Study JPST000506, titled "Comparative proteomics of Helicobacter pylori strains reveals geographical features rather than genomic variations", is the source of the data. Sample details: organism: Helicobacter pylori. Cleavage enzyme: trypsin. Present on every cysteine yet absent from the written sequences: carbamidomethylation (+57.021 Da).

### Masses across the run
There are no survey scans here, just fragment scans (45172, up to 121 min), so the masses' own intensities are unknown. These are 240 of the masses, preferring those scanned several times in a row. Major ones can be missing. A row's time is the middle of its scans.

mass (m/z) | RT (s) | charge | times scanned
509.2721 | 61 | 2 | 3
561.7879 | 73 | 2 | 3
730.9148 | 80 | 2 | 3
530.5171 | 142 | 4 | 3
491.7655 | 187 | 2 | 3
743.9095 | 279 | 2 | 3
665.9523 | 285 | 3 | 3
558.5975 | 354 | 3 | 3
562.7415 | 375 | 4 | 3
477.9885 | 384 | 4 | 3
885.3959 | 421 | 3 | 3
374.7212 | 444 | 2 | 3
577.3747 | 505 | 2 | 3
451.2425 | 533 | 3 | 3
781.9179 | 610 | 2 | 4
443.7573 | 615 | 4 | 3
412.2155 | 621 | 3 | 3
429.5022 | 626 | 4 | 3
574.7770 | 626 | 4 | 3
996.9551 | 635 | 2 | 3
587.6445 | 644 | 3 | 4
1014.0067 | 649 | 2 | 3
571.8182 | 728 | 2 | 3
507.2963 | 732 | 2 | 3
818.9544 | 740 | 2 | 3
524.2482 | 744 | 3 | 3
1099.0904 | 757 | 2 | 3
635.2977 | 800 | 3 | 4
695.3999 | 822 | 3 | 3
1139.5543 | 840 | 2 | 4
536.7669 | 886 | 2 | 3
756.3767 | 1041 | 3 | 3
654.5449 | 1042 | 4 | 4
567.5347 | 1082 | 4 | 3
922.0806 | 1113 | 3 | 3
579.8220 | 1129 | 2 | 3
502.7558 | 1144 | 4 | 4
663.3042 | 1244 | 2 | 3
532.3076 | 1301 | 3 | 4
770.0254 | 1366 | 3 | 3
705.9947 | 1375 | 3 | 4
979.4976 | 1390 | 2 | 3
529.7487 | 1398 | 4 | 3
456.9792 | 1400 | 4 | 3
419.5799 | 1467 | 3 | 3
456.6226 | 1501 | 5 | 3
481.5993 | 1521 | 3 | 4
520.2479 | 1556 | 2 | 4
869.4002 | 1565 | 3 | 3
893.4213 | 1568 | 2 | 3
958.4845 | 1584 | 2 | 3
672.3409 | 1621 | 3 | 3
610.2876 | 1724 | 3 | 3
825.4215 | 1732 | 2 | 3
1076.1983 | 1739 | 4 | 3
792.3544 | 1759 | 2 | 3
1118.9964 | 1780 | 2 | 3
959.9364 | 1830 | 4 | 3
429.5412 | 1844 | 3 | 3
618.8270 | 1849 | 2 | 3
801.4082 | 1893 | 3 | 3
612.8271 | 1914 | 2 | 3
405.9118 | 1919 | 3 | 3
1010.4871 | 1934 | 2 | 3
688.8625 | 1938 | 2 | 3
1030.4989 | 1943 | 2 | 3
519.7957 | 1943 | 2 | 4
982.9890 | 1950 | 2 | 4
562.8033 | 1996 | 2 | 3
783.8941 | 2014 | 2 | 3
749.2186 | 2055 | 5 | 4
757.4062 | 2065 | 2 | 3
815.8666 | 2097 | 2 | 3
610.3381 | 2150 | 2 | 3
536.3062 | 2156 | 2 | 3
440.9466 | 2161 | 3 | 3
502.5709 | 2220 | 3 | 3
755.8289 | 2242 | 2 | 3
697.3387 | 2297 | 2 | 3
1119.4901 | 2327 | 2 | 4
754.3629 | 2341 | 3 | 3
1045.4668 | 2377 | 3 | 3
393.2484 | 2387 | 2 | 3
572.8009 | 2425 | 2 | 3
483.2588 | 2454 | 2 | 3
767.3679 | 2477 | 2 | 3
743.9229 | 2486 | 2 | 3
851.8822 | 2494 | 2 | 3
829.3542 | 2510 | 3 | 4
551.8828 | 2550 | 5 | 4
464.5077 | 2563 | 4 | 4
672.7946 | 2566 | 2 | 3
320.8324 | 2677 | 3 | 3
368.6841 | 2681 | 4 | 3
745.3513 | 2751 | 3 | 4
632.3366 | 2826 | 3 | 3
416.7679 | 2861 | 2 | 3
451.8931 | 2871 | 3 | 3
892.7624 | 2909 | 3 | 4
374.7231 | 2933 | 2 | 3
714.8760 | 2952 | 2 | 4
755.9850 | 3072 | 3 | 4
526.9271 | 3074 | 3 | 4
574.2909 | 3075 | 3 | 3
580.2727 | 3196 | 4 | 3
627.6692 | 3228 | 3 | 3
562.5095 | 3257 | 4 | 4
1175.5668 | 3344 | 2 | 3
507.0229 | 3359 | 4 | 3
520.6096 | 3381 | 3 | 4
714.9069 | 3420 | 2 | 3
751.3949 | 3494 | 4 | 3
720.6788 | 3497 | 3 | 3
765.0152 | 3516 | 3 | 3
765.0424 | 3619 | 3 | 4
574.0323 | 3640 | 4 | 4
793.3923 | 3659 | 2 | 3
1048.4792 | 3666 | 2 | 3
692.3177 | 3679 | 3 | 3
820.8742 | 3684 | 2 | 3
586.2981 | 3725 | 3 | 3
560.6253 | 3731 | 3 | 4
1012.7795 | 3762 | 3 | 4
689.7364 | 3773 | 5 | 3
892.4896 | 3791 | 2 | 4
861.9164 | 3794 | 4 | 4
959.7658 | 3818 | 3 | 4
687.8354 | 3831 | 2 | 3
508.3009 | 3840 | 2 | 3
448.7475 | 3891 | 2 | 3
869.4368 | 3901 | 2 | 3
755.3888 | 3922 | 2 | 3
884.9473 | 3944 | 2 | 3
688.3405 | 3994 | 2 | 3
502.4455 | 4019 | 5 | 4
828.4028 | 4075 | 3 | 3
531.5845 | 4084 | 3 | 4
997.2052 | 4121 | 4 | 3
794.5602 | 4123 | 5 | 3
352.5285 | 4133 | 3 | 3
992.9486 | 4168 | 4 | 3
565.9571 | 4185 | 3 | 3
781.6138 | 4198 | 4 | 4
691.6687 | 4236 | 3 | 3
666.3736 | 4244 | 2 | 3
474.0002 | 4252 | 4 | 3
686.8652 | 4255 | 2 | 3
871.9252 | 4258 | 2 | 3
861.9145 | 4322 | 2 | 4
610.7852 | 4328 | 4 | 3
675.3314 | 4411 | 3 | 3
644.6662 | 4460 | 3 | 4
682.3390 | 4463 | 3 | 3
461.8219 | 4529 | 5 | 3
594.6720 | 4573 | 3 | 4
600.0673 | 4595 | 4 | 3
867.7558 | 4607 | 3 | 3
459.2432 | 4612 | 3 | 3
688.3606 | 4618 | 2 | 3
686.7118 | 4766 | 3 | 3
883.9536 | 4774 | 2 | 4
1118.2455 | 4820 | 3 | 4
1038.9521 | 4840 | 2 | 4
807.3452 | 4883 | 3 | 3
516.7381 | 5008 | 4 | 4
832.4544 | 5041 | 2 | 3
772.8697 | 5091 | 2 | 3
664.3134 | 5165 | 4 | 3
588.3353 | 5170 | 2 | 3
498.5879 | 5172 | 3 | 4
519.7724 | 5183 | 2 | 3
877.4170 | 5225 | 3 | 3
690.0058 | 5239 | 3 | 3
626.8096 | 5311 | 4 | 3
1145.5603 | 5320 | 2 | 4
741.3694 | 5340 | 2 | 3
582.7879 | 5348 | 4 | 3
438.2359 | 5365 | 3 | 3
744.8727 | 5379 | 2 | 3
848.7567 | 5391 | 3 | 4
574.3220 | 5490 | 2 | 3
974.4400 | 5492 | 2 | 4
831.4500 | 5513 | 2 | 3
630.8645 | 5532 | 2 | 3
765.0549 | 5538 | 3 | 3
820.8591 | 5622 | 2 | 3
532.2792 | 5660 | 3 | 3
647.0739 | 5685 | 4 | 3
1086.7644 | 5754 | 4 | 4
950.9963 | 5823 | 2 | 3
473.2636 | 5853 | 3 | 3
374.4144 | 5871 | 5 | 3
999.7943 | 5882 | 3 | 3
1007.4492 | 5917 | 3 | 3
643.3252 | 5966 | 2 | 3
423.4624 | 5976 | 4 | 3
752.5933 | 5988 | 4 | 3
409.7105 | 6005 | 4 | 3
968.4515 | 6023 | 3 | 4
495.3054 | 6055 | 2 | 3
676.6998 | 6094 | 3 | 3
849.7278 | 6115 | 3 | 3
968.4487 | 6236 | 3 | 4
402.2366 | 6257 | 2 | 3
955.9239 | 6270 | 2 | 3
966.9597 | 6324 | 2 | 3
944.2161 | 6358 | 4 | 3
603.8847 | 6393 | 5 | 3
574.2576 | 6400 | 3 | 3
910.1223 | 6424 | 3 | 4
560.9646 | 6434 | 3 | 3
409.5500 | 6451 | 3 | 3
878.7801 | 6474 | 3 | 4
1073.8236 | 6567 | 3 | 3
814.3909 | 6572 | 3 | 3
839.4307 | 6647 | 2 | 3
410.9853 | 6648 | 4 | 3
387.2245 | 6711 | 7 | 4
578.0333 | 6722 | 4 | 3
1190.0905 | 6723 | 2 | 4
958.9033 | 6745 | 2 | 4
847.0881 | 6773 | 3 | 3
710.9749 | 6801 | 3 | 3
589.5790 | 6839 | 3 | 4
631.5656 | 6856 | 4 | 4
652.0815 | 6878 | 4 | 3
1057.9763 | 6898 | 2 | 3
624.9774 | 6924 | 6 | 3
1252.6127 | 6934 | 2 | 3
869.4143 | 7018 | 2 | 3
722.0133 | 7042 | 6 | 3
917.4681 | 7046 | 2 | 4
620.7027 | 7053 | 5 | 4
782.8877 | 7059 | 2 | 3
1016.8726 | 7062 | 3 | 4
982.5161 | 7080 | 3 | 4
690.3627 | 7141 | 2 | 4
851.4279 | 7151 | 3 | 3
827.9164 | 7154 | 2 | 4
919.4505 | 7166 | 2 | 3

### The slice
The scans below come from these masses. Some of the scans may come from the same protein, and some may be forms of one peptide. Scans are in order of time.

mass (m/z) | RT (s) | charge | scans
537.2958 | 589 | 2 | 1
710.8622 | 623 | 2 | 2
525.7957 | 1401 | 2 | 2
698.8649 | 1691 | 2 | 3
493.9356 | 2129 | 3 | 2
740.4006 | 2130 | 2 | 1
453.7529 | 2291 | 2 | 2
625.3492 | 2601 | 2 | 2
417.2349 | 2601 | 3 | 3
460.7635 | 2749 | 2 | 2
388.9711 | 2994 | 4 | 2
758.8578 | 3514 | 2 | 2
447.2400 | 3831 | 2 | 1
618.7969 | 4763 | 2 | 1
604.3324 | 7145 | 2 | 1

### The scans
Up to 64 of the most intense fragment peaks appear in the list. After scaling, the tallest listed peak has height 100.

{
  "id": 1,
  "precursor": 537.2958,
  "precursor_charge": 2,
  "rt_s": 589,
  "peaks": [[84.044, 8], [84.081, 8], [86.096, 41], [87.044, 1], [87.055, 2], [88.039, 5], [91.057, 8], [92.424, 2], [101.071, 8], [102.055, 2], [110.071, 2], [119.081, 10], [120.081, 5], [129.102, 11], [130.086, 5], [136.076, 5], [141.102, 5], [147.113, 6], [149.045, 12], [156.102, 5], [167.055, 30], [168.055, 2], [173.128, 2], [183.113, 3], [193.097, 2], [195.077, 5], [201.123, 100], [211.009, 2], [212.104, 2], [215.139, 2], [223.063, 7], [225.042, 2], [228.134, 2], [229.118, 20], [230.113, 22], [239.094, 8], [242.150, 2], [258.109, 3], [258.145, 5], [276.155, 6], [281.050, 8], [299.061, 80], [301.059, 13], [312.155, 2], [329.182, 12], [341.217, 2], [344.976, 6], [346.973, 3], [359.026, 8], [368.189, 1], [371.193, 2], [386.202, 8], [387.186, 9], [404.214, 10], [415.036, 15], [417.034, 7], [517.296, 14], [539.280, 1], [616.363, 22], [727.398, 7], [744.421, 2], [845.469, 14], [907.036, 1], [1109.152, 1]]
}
Best match: DITQVIQEK
Estimated probability: 0.99
From: Carboxylate transporter (BB451_07250, A0AB73QPG1)
Fragment assignments: 147.113 -> y1 | 276.155 -> y2 | 404.214 -> y3 | 517.296 -> y4 | 616.363 -> y5 | 744.421 -> y6 | 845.469 -> y7 | 229.118 -> b2 | 129.102 -> y1-H2O | 130.086 -> y1-NH3 | 258.145 -> y2-H2O | 386.202 -> y3-H2O | 387.186 -> y3-NH3 | 727.398 -> y6-NH3 | 312.155 -> b3-H2O | 539.280 -> b5-H2O | 88.039 -> a1 | 201.123 -> a2 | 212.104 -> internal TQ-H2O | 215.139 -> internal IT | 228.134 -> internal QV | 230.113 -> internal TQ | 242.150 -> internal IQ | 258.109 -> internal QE | 329.182 -> internal TQV | 341.217 -> internal QVI | 371.193 -> internal IQE | 84.044 -> immonium E-H2O | 84.081 -> immonium K-NH3 | 86.096 -> immonium L/I | 101.071 -> immonium Q | 102.055 -> immonium E

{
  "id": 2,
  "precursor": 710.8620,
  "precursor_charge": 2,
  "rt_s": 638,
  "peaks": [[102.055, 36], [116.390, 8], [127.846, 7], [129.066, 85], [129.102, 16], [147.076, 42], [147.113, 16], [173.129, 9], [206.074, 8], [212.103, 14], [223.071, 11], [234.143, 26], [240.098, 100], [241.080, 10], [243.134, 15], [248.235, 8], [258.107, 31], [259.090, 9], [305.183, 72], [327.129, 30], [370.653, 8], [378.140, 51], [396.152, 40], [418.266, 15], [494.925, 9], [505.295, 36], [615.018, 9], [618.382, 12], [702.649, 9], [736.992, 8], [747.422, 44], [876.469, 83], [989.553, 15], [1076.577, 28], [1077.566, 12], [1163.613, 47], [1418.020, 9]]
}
Best match: EQSSIEEISIASK
Estimated probability: 0.99
From: Peptide chain release factor 1 (prfA, P55998)
Fragment assignments: 147.113 -> y1 | 234.143 -> y2 | 305.183 -> y3 | 418.266 -> y4 | 505.295 -> y5 | 618.382 -> y6 | 747.422 -> y7 | 876.469 -> y8 | 989.553 -> y9 | 1076.577 -> y10 | 1163.613 -> y11 | 258.107 -> b2 | 129.102 -> y1-H2O | 240.098 -> b2-H2O | 241.080 -> b2-NH3 | 327.129 -> b3-H2O | 102.055 -> a1 | 243.134 -> internal IE | 259.090 -> internal EE

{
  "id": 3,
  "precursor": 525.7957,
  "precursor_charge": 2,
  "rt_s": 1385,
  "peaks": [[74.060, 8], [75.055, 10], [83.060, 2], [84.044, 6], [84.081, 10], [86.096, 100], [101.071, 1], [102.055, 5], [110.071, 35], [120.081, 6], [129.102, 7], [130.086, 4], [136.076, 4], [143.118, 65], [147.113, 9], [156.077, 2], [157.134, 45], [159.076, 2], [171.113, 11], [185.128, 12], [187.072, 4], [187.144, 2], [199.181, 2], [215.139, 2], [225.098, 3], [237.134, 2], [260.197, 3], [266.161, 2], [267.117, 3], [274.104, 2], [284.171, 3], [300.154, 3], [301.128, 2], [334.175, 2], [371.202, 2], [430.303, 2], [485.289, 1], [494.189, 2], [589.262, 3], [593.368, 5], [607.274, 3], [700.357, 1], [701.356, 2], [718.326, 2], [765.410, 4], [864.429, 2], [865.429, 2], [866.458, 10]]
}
Best match: AITGDYGLIK
Estimated probability: 0.99
From: Succinyl-CoA:3-ketoacid coenzyme A transferase subunit A (scoA, P56006)
Fragment assignments: 147.113 -> y1 | 260.197 -> y2 | 430.303 -> y4 | 593.368 -> y5 | 765.410 -> y7 | 866.458 -> y8 | 185.128 -> b2 | 129.102 -> y1-H2O | 130.086 -> y1-NH3 | 157.134 -> a2 | 143.118 -> internal GL-CO | 159.076 -> internal TG | 171.113 -> internal GL | 187.144 -> internal IT-CO | 215.139 -> internal IT | 274.104 -> internal TGD | 334.175 -> internal YGL | 74.060 -> immonium T | 84.081 -> immonium K-NH3 | 86.096 -> immonium L/I | 136.076 -> immonium Y

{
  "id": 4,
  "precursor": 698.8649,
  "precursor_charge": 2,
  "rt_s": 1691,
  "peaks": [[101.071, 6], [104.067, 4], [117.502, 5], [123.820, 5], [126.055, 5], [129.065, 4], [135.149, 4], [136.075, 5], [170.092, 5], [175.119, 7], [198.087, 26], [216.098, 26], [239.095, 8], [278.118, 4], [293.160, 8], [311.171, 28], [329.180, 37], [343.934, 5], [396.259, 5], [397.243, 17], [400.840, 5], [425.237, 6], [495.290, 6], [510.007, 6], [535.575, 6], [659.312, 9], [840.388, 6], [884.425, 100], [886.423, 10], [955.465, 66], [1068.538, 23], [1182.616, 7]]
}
Best match: QSLIAPQTYYGR
Estimated probability: 0.99
From: Uncharacterized protein (EGV97_02435, A0A4Y4XCE6)
Fragment assignments: 175.119 -> y1 | 659.312 -> y5 | 884.425 -> y7 | 955.465 -> y8 | 1068.538 -> y9 | 216.098 -> b2 | 329.180 -> b3 | 198.087 -> b2-H2O | 311.171 -> b3-H2O | 425.237 -> b4-NH3 | 495.290 -> b5-H2O | 101.071 -> a1 | 136.075 -> immonium Y

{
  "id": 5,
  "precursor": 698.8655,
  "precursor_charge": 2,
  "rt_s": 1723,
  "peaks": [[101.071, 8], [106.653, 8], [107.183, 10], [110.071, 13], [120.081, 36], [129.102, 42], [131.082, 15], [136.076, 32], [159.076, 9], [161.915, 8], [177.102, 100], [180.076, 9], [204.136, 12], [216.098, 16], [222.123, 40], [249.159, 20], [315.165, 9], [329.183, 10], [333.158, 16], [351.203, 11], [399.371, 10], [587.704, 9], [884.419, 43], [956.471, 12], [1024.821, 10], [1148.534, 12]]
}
The same precursor as scan 4. Recurring here: scan 4's b2, b3 and y7.
Best match: QSLIAPQTYYGR
Estimated probability: 0.90
From: Uncharacterized protein (EGV97_02435, A0A4Y4XCE6)
Fragment assignments: 884.419 -> y7 | 216.098 -> b2 | 329.183 -> b3 | 101.071 -> a1 | 136.076 -> immonium Y

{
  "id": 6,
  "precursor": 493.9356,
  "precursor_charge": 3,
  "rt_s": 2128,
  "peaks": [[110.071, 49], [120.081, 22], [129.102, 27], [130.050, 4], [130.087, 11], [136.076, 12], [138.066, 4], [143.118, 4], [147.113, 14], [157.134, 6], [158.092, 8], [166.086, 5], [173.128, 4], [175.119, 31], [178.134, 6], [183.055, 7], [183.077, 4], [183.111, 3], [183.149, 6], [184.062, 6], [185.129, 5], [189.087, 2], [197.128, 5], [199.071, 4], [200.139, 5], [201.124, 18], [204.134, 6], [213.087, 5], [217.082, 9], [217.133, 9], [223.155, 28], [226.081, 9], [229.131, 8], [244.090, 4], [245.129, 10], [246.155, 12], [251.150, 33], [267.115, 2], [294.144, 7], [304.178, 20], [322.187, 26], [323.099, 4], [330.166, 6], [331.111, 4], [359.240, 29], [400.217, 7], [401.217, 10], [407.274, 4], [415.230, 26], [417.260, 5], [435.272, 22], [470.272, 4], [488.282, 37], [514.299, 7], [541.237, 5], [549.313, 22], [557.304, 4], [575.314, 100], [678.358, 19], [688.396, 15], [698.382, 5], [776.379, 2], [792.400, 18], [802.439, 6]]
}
Best match: HIALNENISELAR
Estimated probability: 0.99
From: Thymidylate kinase (tmk, A0AAE7DTU6)
Fragment assignments: 175.119 -> y1 | 246.155 -> y2 | 359.240 -> y3 | 488.282 -> y4 | 575.314 -> y5 | 688.396 -> y6 | 802.439 -> y7 | 251.150 -> b2 | 322.187 -> b3 | 435.272 -> b4 | 549.313 -> b5 | 678.358 -> b6 | 792.400 -> b7 | 158.092 -> y1-NH3 | 229.131 -> y2-NH3 | 470.272 -> y4-H2O | 557.304 -> y5-H2O | 304.178 -> b3-H2O | 417.260 -> b4-H2O | 223.155 -> a2 | 407.274 -> a4 | 157.134 -> internal IA-CO | 173.128 -> internal IS-CO | 183.111 -> internal IS-H2O | 185.129 -> internal IA | 189.087 -> internal SE-CO | 199.071 -> internal SE-H2O | 201.124 -> internal IS | 217.082 -> internal SE | 226.081 -> internal NE-H2O | 244.090 -> internal NE | 330.166 -> internal ISE | 110.071 -> immonium H

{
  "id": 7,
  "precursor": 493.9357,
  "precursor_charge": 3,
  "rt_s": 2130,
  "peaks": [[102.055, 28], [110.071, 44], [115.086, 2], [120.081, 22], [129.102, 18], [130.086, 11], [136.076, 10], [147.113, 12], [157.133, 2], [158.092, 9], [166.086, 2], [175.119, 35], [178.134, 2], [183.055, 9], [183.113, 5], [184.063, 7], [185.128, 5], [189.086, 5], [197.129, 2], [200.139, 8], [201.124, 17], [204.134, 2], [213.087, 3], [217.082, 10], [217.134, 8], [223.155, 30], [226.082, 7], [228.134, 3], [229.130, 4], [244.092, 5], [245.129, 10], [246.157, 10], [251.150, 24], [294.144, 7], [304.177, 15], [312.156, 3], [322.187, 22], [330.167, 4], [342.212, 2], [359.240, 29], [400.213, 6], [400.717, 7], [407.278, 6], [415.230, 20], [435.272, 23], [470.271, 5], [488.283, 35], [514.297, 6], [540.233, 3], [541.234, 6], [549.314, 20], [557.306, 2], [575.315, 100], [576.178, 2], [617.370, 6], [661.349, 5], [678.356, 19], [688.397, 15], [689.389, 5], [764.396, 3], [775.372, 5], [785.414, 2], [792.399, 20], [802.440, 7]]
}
The same precursor as scan 6 and at about the same time. Shared peaks include scan 6's b7, y1, y2, y3, y4, y5, y6 and y7.
Best match: HIALNENISELAR
Estimated probability: 0.99
From: Thymidylate kinase (tmk, A0AAE7DTU6)
Fragment assignments: 175.119 -> y1 | 246.157 -> y2 | 359.240 -> y3 | 488.283 -> y4 | 575.315 -> y5 | 688.397 -> y6 | 802.440 -> y7 | 251.150 -> b2 | 322.187 -> b3 | 435.272 -> b4 | 549.314 -> b5 | 678.356 -> b6 | 792.399 -> b7 | 158.092 -> y1-NH3 | 229.130 -> y2-NH3 | 342.212 -> y3-NH3 | 470.271 -> y4-H2O | 557.306 -> y5-H2O | 785.414 -> y7-NH3 | 304.177 -> b3-H2O | 775.372 -> b7-NH3 | 223.155 -> a2 | 407.278 -> a4 | 157.133 -> internal IA-CO | 183.113 -> internal IS-H2O | 185.128 -> internal IA | 189.086 -> internal SE-CO | 200.139 -> internal LN-CO | 201.124 -> internal IS | 217.082 -> internal SE | 226.082 -> internal NE-H2O | 228.134 -> internal LN | 244.092 -> internal NE | 312.156 -> internal ISE-H2O | 330.167 -> internal ISE | 102.055 -> immonium E | 110.071 -> immonium H

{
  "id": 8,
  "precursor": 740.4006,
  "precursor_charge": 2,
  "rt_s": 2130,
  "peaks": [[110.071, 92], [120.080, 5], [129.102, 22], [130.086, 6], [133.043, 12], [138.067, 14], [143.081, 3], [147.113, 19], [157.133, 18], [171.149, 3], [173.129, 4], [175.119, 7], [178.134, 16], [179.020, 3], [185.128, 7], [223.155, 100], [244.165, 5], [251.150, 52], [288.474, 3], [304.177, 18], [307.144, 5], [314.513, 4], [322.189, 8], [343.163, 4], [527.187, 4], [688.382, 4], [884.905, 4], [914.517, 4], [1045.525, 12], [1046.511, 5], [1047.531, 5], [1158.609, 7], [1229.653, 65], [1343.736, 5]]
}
The same neutral mass as scan 7, at another charge and at about the same time. The peaks in common include scan 7's b2, b3 and y1.
Best match: HIALNENISELAR
Estimated probability: 0.90
From: Thymidylate kinase (tmk, A0AAE7DTU6)
Fragment assignments: 175.119 -> y1 | 1045.525 -> y9 | 1158.609 -> y10 | 1229.653 -> y11 | 251.150 -> b2 | 322.189 -> b3 | 304.177 -> b3-H2O | 223.155 -> a2 | 157.133 -> internal IA-CO | 185.128 -> internal IA | 110.071 -> immonium H

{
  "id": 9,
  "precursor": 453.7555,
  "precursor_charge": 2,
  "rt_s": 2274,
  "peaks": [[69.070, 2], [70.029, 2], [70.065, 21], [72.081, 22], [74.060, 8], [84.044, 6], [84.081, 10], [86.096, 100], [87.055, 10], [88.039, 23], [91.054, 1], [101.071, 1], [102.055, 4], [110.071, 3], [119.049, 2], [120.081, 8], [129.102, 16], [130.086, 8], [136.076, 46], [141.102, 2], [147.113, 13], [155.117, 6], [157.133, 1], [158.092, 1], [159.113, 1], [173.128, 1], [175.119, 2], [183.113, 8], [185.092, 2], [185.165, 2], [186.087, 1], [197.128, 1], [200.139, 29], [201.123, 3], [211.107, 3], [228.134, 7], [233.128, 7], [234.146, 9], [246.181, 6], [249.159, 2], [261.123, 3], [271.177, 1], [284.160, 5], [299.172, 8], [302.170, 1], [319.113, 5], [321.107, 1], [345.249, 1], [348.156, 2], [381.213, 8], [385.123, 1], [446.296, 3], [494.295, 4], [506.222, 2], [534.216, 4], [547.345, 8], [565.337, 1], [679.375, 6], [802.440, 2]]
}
Best match: NLNALFSK
Estimated probability: 0.95
From: Uncharacterized protein (C2842_00805, A0AAN1JXT6)
Fragment assignments: 147.113 -> y1 | 234.146 -> y2 | 381.213 -> y3 | 494.295 -> y4 | 565.337 -> y5 | 679.375 -> y6 | 228.134 -> b2 | 129.102 -> y1-H2O | 130.086 -> y1-NH3 | 211.107 -> b2-NH3 | 87.055 -> a1 | 200.139 -> a2 | 158.092 -> internal NA-CO | 186.087 -> internal NA | 299.172 -> internal LNA | 84.081 -> immonium K-NH3 | 86.096 -> immonium L/I | 120.081 -> immonium F

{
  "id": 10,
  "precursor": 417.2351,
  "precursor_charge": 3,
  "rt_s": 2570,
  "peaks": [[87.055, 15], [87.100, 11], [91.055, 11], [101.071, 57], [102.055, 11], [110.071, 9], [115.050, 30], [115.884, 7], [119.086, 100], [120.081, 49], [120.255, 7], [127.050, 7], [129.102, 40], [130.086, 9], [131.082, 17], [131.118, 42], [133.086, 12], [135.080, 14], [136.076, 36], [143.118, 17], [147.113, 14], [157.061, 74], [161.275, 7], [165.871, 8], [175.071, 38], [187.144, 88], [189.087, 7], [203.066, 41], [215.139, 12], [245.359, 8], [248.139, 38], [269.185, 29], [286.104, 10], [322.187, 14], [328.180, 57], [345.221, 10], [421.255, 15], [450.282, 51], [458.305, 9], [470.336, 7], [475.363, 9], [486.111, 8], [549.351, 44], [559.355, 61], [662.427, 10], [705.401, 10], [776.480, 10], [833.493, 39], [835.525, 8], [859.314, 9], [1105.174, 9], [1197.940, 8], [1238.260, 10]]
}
Best match: SDTLGNLVFRK
Estimated probability: 0.99
From: Succinyl-CoA:3-ketoacid coenzyme A transferase subunit A (scoA, P56006)
Fragment assignments: 147.113 -> y1 | 450.282 -> y3 | 549.351 -> y4 | 776.480 -> y6 | 833.493 -> y7 | 203.066 -> b2 | 129.102 -> y1-H2O | 130.086 -> y1-NH3 | 286.104 -> b3-H2O | 175.071 -> a2 | 87.055 -> immonium N | 120.081 -> immonium F

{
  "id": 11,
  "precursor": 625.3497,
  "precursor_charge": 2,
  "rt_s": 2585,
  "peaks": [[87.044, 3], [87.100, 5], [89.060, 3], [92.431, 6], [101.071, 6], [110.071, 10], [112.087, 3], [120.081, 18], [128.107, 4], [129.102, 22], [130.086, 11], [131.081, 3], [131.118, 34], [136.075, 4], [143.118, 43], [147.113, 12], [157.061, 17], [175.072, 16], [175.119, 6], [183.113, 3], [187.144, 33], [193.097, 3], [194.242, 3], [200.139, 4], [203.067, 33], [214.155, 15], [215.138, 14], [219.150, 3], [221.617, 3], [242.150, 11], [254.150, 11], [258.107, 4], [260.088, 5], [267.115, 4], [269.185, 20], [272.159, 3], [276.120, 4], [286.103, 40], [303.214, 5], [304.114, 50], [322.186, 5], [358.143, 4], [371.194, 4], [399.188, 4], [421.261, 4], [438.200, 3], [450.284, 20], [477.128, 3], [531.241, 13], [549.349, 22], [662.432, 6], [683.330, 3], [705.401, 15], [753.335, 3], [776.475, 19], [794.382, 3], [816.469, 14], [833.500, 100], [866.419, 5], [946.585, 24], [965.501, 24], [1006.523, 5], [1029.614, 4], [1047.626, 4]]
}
Same neutral mass as scan 10, in a different charge state and at about the same time. The peaks in common include scan 10's b2, y1, y3, y4, y6 and y7.
Best match: SDTLGNLVFRK
Estimated probability: 0.99
From: Succinyl-CoA:3-ketoacid coenzyme A transferase subunit A (scoA, P56006)
Fragment assignments: 147.113 -> y1 | 303.214 -> y2 | 450.284 -> y3 | 549.349 -> y4 | 662.432 -> y5 | 776.475 -> y6 | 833.500 -> y7 | 946.585 -> y8 | 1047.626 -> y9 | 203.067 -> b2 | 304.114 -> b3 | 129.102 -> y1-H2O | 130.086 -> y1-NH3 | 816.469 -> y7-NH3 | 1029.614 -> y9-H2O | 286.103 -> b3-H2O | 399.188 -> b4-H2O | 683.330 -> b7-H2O | 175.072 -> a2 | 276.120 -> a3 | 187.144 -> internal TL-CO | 215.138 -> internal TL | 254.150 -> internal TLG-H2O | 272.159 -> internal TLG | 112.087 -> immonium R-NH3 | 120.081 -> immonium F

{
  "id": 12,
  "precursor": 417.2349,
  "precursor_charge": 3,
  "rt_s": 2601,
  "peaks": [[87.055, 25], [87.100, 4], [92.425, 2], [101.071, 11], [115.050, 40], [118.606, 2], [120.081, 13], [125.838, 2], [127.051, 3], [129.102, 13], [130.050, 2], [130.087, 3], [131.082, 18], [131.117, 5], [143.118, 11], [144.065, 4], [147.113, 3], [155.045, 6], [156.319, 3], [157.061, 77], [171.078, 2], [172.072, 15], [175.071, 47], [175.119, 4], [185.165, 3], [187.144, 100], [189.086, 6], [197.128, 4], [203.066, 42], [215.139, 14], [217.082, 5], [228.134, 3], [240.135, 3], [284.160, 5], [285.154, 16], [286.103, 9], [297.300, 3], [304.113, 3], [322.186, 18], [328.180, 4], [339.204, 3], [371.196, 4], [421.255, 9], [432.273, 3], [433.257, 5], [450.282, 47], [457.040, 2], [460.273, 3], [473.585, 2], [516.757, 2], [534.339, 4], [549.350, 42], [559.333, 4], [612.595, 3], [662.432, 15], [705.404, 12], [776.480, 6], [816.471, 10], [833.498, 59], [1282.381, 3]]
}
The same precursor as scan 10. The peaks in common include scan 10's b2, y1, y3, y4, y6 and y7.
Best match: SDTLGNLVFRK
Estimated probability: 0.99
From: Succinyl-CoA:3-ketoacid coenzyme A transferase subunit A (scoA, P56006)
Fragment assignments: 147.113 -> y1 | 450.282 -> y3 | 549.350 -> y4 | 662.432 -> y5 | 776.480 -> y6 | 833.498 -> y7 | 203.066 -> b2 | 304.113 -> b3 | 129.102 -> y1-H2O | 130.087 -> y1-NH3 | 432.273 -> y3-H2O | 433.257 -> y3-NH3 | 816.471 -> y7-NH3 | 286.103 -> b3-H2O | 175.071 -> a2 | 285.154 -> internal LGN | 87.055 -> immonium N | 120.081 -> immonium F

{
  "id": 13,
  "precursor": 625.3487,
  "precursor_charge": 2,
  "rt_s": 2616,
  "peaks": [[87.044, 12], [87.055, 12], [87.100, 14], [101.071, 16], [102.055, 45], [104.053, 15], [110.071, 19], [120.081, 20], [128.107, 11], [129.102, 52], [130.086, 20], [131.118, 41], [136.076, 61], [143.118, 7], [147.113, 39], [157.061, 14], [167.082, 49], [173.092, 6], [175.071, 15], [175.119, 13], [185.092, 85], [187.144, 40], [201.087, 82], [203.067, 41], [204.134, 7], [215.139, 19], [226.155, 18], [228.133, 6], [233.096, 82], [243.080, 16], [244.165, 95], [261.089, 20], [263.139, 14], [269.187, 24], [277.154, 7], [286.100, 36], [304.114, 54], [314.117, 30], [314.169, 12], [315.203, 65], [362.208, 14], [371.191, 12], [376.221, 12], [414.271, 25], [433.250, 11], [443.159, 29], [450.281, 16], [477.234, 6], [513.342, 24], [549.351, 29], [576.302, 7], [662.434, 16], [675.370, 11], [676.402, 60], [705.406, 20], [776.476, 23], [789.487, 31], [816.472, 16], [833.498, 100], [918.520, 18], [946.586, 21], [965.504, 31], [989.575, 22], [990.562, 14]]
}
Same neutral mass as scan 12, at another charge and at about the same time. Shared peaks include that scan's b2, b3, y1, y3, y4, y5, y6 and y7.
Best match: SDTLGNLVFRK
Estimated probability: 0.99
From: Succinyl-CoA:3-ketoacid coenzyme A transferase subunit A (scoA, P56006)
Fragment assignments: 147.113 -> y1 | 450.281 -> y3 | 549.351 -> y4 | 662.434 -> y5 | 776.476 -> y6 | 833.498 -> y7 | 946.586 -> y8 | 203.067 -> b2 | 304.114 -> b3 | 129.102 -> y1-H2O | 130.086 -> y1-NH3 | 816.472 -> y7-NH3 | 286.100 -> b3-H2O | 175.071 -> a2 | 87.055 -> immonium N | 120.081 -> immonium F

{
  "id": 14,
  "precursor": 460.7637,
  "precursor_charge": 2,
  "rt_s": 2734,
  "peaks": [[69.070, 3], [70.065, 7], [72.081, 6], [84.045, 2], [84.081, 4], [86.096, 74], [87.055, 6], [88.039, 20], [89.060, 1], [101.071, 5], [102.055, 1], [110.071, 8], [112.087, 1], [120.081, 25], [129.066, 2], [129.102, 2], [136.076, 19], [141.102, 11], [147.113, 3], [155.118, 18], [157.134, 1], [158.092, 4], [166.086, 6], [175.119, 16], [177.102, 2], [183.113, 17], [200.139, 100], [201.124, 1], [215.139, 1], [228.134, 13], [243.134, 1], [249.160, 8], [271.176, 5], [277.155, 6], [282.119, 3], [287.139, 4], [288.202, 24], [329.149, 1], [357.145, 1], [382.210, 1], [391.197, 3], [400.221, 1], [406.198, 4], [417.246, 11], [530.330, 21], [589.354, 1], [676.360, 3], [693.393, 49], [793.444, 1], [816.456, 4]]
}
Best match: NIYLELR
Estimated probability: 0.99
From: Peptide chain release factor 1 (prfA, P55998)
Fragment assignments: 175.119 -> y1 | 288.202 -> y2 | 417.246 -> y3 | 530.330 -> y4 | 693.393 -> y5 | 228.134 -> b2 | 391.197 -> b3 | 158.092 -> y1-NH3 | 271.176 -> y2-NH3 | 400.221 -> y3-NH3 | 676.360 -> y5-NH3 | 87.055 -> a1 | 200.139 -> a2 | 215.139 -> internal LE-CO | 243.134 -> internal LE | 249.160 -> internal IY-CO | 277.155 -> internal IY | 406.198 -> internal YLE | 84.045 -> immonium E-H2O | 86.096 -> immonium L/I | 102.055 -> immonium E | 112.087 -> immonium R-NH3 | 136.076 -> immonium Y

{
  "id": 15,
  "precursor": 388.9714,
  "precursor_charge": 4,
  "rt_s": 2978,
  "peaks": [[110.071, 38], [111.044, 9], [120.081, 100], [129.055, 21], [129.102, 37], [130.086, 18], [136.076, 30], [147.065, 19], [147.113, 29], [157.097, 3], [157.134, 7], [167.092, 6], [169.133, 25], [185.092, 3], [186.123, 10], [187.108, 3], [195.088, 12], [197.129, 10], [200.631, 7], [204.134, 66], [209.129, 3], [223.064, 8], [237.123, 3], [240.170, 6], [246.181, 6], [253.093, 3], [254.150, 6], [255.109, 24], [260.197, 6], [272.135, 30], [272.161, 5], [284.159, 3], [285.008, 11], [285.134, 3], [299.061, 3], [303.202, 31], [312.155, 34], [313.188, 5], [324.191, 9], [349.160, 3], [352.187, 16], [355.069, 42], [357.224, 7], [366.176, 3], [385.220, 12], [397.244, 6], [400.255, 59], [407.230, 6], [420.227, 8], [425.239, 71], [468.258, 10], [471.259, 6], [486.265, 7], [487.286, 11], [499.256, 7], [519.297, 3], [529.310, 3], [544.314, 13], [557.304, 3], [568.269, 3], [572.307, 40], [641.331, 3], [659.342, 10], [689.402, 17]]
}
Best match: DRITALGHGLVCLK
Estimated probability: 0.99
From: Uncharacterized protein (EGV97_02435, A0A4Y4XCE6)
Fragment assignments: 147.113 -> y1 | 260.197 -> y2 | 420.227 -> y3 | 519.297 -> y4 | 689.402 -> y6 | 272.135 -> b2 | 385.220 -> b3 | 486.265 -> b4 | 557.304 -> b5 | 129.102 -> y1-H2O | 130.086 -> y1-NH3 | 255.109 -> b2-NH3 | 468.258 -> b4-H2O | 357.224 -> a3 | 529.310 -> a5 | 110.071 -> immonium H

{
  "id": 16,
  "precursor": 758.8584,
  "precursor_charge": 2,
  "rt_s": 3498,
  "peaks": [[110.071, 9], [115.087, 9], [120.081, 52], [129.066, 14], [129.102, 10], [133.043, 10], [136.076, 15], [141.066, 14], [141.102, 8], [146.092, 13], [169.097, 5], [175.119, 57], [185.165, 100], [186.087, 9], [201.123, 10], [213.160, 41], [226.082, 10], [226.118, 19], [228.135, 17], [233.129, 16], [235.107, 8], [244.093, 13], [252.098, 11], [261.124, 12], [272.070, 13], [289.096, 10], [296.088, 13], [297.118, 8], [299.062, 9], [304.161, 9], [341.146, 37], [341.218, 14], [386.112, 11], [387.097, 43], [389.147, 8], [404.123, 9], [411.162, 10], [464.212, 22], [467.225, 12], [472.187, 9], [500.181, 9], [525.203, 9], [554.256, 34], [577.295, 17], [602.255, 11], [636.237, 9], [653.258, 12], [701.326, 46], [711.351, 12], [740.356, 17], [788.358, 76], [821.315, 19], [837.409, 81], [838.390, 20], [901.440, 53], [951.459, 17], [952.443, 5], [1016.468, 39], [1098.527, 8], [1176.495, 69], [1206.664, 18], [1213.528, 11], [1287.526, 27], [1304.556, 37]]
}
Best match: LVQCDLSFSYER
Estimated probability: 0.99
From: Uncharacterized protein (EGV97_02435, A0A4Y4XCE6)
Fragment assignments: 175.119 -> y1 | 304.161 -> y2 | 467.225 -> y3 | 554.256 -> y4 | 701.326 -> y5 | 788.358 -> y6 | 901.440 -> y7 | 1016.468 -> y8 | 1176.495 -> y9 | 1304.556 -> y10 | 213.160 -> b2 | 341.218 -> b3 | 1287.526 -> y10-NH3 | 711.351 -> b6-H2O | 185.165 -> a2 | 201.123 -> internal LS | 228.135 -> internal VQ | 235.107 -> internal SF | 289.096 -> internal QC | 389.147 -> internal CDL | 404.123 -> internal QCD | 120.081 -> immonium F | 133.043 -> immonium C(cam) | 136.076 -> immonium Y

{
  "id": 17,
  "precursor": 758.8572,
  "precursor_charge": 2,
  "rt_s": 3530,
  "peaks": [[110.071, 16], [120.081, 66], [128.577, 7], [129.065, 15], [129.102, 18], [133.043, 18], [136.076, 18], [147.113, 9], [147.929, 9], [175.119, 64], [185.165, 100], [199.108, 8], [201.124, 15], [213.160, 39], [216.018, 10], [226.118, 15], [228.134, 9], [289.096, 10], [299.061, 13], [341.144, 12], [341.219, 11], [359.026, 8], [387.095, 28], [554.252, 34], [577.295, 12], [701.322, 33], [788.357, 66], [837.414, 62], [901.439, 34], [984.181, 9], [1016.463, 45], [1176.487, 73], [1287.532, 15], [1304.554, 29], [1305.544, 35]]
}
The same precursor as scan 16. Shared peaks include scan 16's y1, y4, y5, y6, y7, y8, y9 and y10.
Best match: LVQCDLSFSYER
Estimated probability: 0.99
From: Uncharacterized protein (EGV97_02435, A0A4Y4XCE6)
Fragment assignments: 175.119 -> y1 | 554.252 -> y4 | 701.322 -> y5 | 788.357 -> y6 | 901.439 -> y7 | 1016.463 -> y8 | 1176.487 -> y9 | 1304.554 -> y10 | 213.160 -> b2 | 341.219 -> b3 | 1287.532 -> y10-NH3 | 185.165 -> a2 | 201.124 -> internal LS | 228.134 -> internal VQ | 289.096 -> internal QC | 120.081 -> immonium F | 133.043 -> immonium C(cam) | 136.076 -> immonium Y

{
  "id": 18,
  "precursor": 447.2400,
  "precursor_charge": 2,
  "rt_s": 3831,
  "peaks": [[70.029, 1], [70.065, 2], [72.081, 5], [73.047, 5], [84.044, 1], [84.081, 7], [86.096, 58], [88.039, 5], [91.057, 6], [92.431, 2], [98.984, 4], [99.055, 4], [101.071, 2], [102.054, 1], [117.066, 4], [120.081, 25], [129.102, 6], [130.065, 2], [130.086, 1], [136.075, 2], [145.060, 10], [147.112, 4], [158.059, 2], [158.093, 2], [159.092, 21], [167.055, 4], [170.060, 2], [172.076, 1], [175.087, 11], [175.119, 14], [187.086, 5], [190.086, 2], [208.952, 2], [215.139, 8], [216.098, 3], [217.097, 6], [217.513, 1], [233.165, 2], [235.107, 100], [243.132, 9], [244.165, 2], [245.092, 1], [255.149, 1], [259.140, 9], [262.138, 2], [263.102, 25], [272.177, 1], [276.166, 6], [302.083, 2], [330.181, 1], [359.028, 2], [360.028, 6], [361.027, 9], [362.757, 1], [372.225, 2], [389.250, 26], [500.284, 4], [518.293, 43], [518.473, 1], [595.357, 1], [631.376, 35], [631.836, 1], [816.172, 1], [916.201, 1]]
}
Best match: DFLEITR
Estimated probability: 0.99
From: Uncharacterized protein (EGV97_02435, A0A4Y4XCE6)
Fragment assignments: 175.119 -> y1 | 276.166 -> y2 | 389.250 -> y3 | 518.293 -> y4 | 631.376 -> y5 | 263.102 -> b2 | 158.093 -> y1-NH3 | 259.140 -> y2-NH3 | 372.225 -> y3-NH3 | 500.284 -> y4-H2O | 245.092 -> b2-H2O | 88.039 -> a1 | 235.107 -> a2 | 215.139 -> internal IT | 243.132 -> internal LE | 84.044 -> immonium E-H2O | 86.096 -> immonium L/I | 102.054 -> immonium E | 120.081 -> immonium F

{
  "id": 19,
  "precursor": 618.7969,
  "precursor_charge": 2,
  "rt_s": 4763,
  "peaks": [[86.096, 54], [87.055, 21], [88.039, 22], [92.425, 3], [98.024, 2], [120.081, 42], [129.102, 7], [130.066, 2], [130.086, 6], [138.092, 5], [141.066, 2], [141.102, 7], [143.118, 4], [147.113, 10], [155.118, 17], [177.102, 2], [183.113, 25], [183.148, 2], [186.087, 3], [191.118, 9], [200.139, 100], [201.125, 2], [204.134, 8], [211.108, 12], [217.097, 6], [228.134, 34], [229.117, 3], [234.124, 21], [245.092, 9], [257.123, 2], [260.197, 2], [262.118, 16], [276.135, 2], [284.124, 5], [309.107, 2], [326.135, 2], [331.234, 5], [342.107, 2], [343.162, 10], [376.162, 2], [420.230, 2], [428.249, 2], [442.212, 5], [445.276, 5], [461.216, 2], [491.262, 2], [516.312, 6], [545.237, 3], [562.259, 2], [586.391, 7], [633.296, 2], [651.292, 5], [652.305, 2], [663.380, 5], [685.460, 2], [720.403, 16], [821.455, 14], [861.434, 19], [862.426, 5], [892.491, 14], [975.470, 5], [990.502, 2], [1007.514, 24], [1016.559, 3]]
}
Best match: NFNPLCAMAAK
Estimated probability: 0.99
From: Succinyl-CoA:3-ketoacid coenzyme A transferase subunit A (scoA, P56006)
Fragment assignments: 147.113 -> y1 | 420.230 -> y4 | 491.262 -> y5 | 651.292 -> y6 | 861.434 -> y8 | 975.470 -> y9 | 262.118 -> b2 | 376.162 -> b3 | 129.102 -> y1-H2O | 130.086 -> y1-NH3 | 200.139 -> y2-H2O | 201.125 -> y2-NH3 | 245.092 -> b2-NH3 | 87.055 -> a1 | 234.124 -> a2 | 442.212 -> internal PLCA | 86.096 -> immonium L/I | 120.081 -> immonium F
Likely also present: NLDATGFANALK/2 at m/z 617.83, with 228.134 -> b2 | 260.197 -> y2 | 331.234 -> y3 | 343.162 -> b3 | 445.276 -> y4 | 516.312 -> y5 | 663.380 -> y6 | 720.403 -> y7 | 821.455 -> y8 | 892.491 -> y9 | 1007.514 -> y10

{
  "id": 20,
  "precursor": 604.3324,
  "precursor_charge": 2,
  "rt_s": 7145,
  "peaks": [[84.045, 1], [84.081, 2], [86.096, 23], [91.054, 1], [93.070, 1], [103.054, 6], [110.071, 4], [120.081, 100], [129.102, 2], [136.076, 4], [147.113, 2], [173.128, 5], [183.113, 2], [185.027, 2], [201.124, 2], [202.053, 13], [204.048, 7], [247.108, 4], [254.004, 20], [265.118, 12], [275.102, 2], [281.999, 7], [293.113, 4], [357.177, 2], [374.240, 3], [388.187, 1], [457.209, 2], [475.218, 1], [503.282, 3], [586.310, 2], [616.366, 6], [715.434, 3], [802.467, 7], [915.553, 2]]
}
Best match: EYLSVLENIK
Estimated probability: 0.99
From: Peptide chain release factor 1 (prfA, P55998)
Fragment assignments: 147.113 -> y1 | 374.240 -> y3 | 503.282 -> y4 | 616.366 -> y5 | 715.434 -> y6 | 802.467 -> y7 | 915.553 -> y8 | 293.113 -> b2 | 129.102 -> y1-H2O | 275.102 -> b2-H2O | 388.187 -> b3-H2O | 475.218 -> b4-H2O | 265.118 -> a2 | 357.177 -> internal LEN | 84.045 -> immonium E-H2O | 84.081 -> immonium K-NH3 | 86.096 -> immonium L/I | 136.076 -> immonium Y

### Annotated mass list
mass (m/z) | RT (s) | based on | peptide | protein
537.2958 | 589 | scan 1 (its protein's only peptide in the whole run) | DITQVIQEK | Carboxylate transporter (A0AB73QPG1) (rests on one peptide)
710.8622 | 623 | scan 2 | EQSSIEEISIASK | prfA
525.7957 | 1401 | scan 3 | AITGDYGLIK | scoA
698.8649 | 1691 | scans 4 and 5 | QSLIAPQTYYGR | Uncharacterized protein (A0A4Y4XCE6)
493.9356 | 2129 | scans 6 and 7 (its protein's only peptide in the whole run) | HIALNENISELAR | tmk (rests on one peptide)
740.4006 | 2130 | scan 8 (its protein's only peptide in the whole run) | HIALNENISELAR | tmk (rests on one peptide)
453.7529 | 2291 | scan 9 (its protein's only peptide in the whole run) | NLNALFSK | Uncharacterized protein (A0AAN1JXT6) (rests on one peptide)
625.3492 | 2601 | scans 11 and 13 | SDTLGNLVFRK | scoA
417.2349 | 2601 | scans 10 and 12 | SDTLGNLVFRK | scoA
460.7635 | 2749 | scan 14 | NIYLELR | prfA
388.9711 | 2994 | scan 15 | DRITALGHGLVCLK | Uncharacterized protein (A0A4Y4XCE6)
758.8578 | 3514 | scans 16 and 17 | LVQCDLSFSYER | Uncharacterized protein (A0A4Y4XCE6)
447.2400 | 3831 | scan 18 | DFLEITR | Uncharacterized protein (A0A4Y4XCE6)
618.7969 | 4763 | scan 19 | NFNPLCAMAAK | scoA
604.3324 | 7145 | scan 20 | EYLSVLENIK | prfA

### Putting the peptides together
- Scans 2, 14 and 20: 3 peptides of Peptide chain release factor 1 (prfA, P55998). These scans cover residues 40-62 and 109-115 of its 352 residues.
- Scans 3, 10, 11, 12, 13 and 19: 3 peptides of Succinyl-CoA:3-ketoacid coenzyme A transferase subunit A (scoA, P56006). These scans cover residues 146-155, 159-169 and 173-183 of its 232 residues.
- Scans 4, 5, 15, 16, 17 and 18: 4 peptides of Uncharacterized protein (EGV97_02435, A0A4Y4XCE6). These scans cover residues 36-47, 110-123, 125-136 and 154-160 of its 183 residues.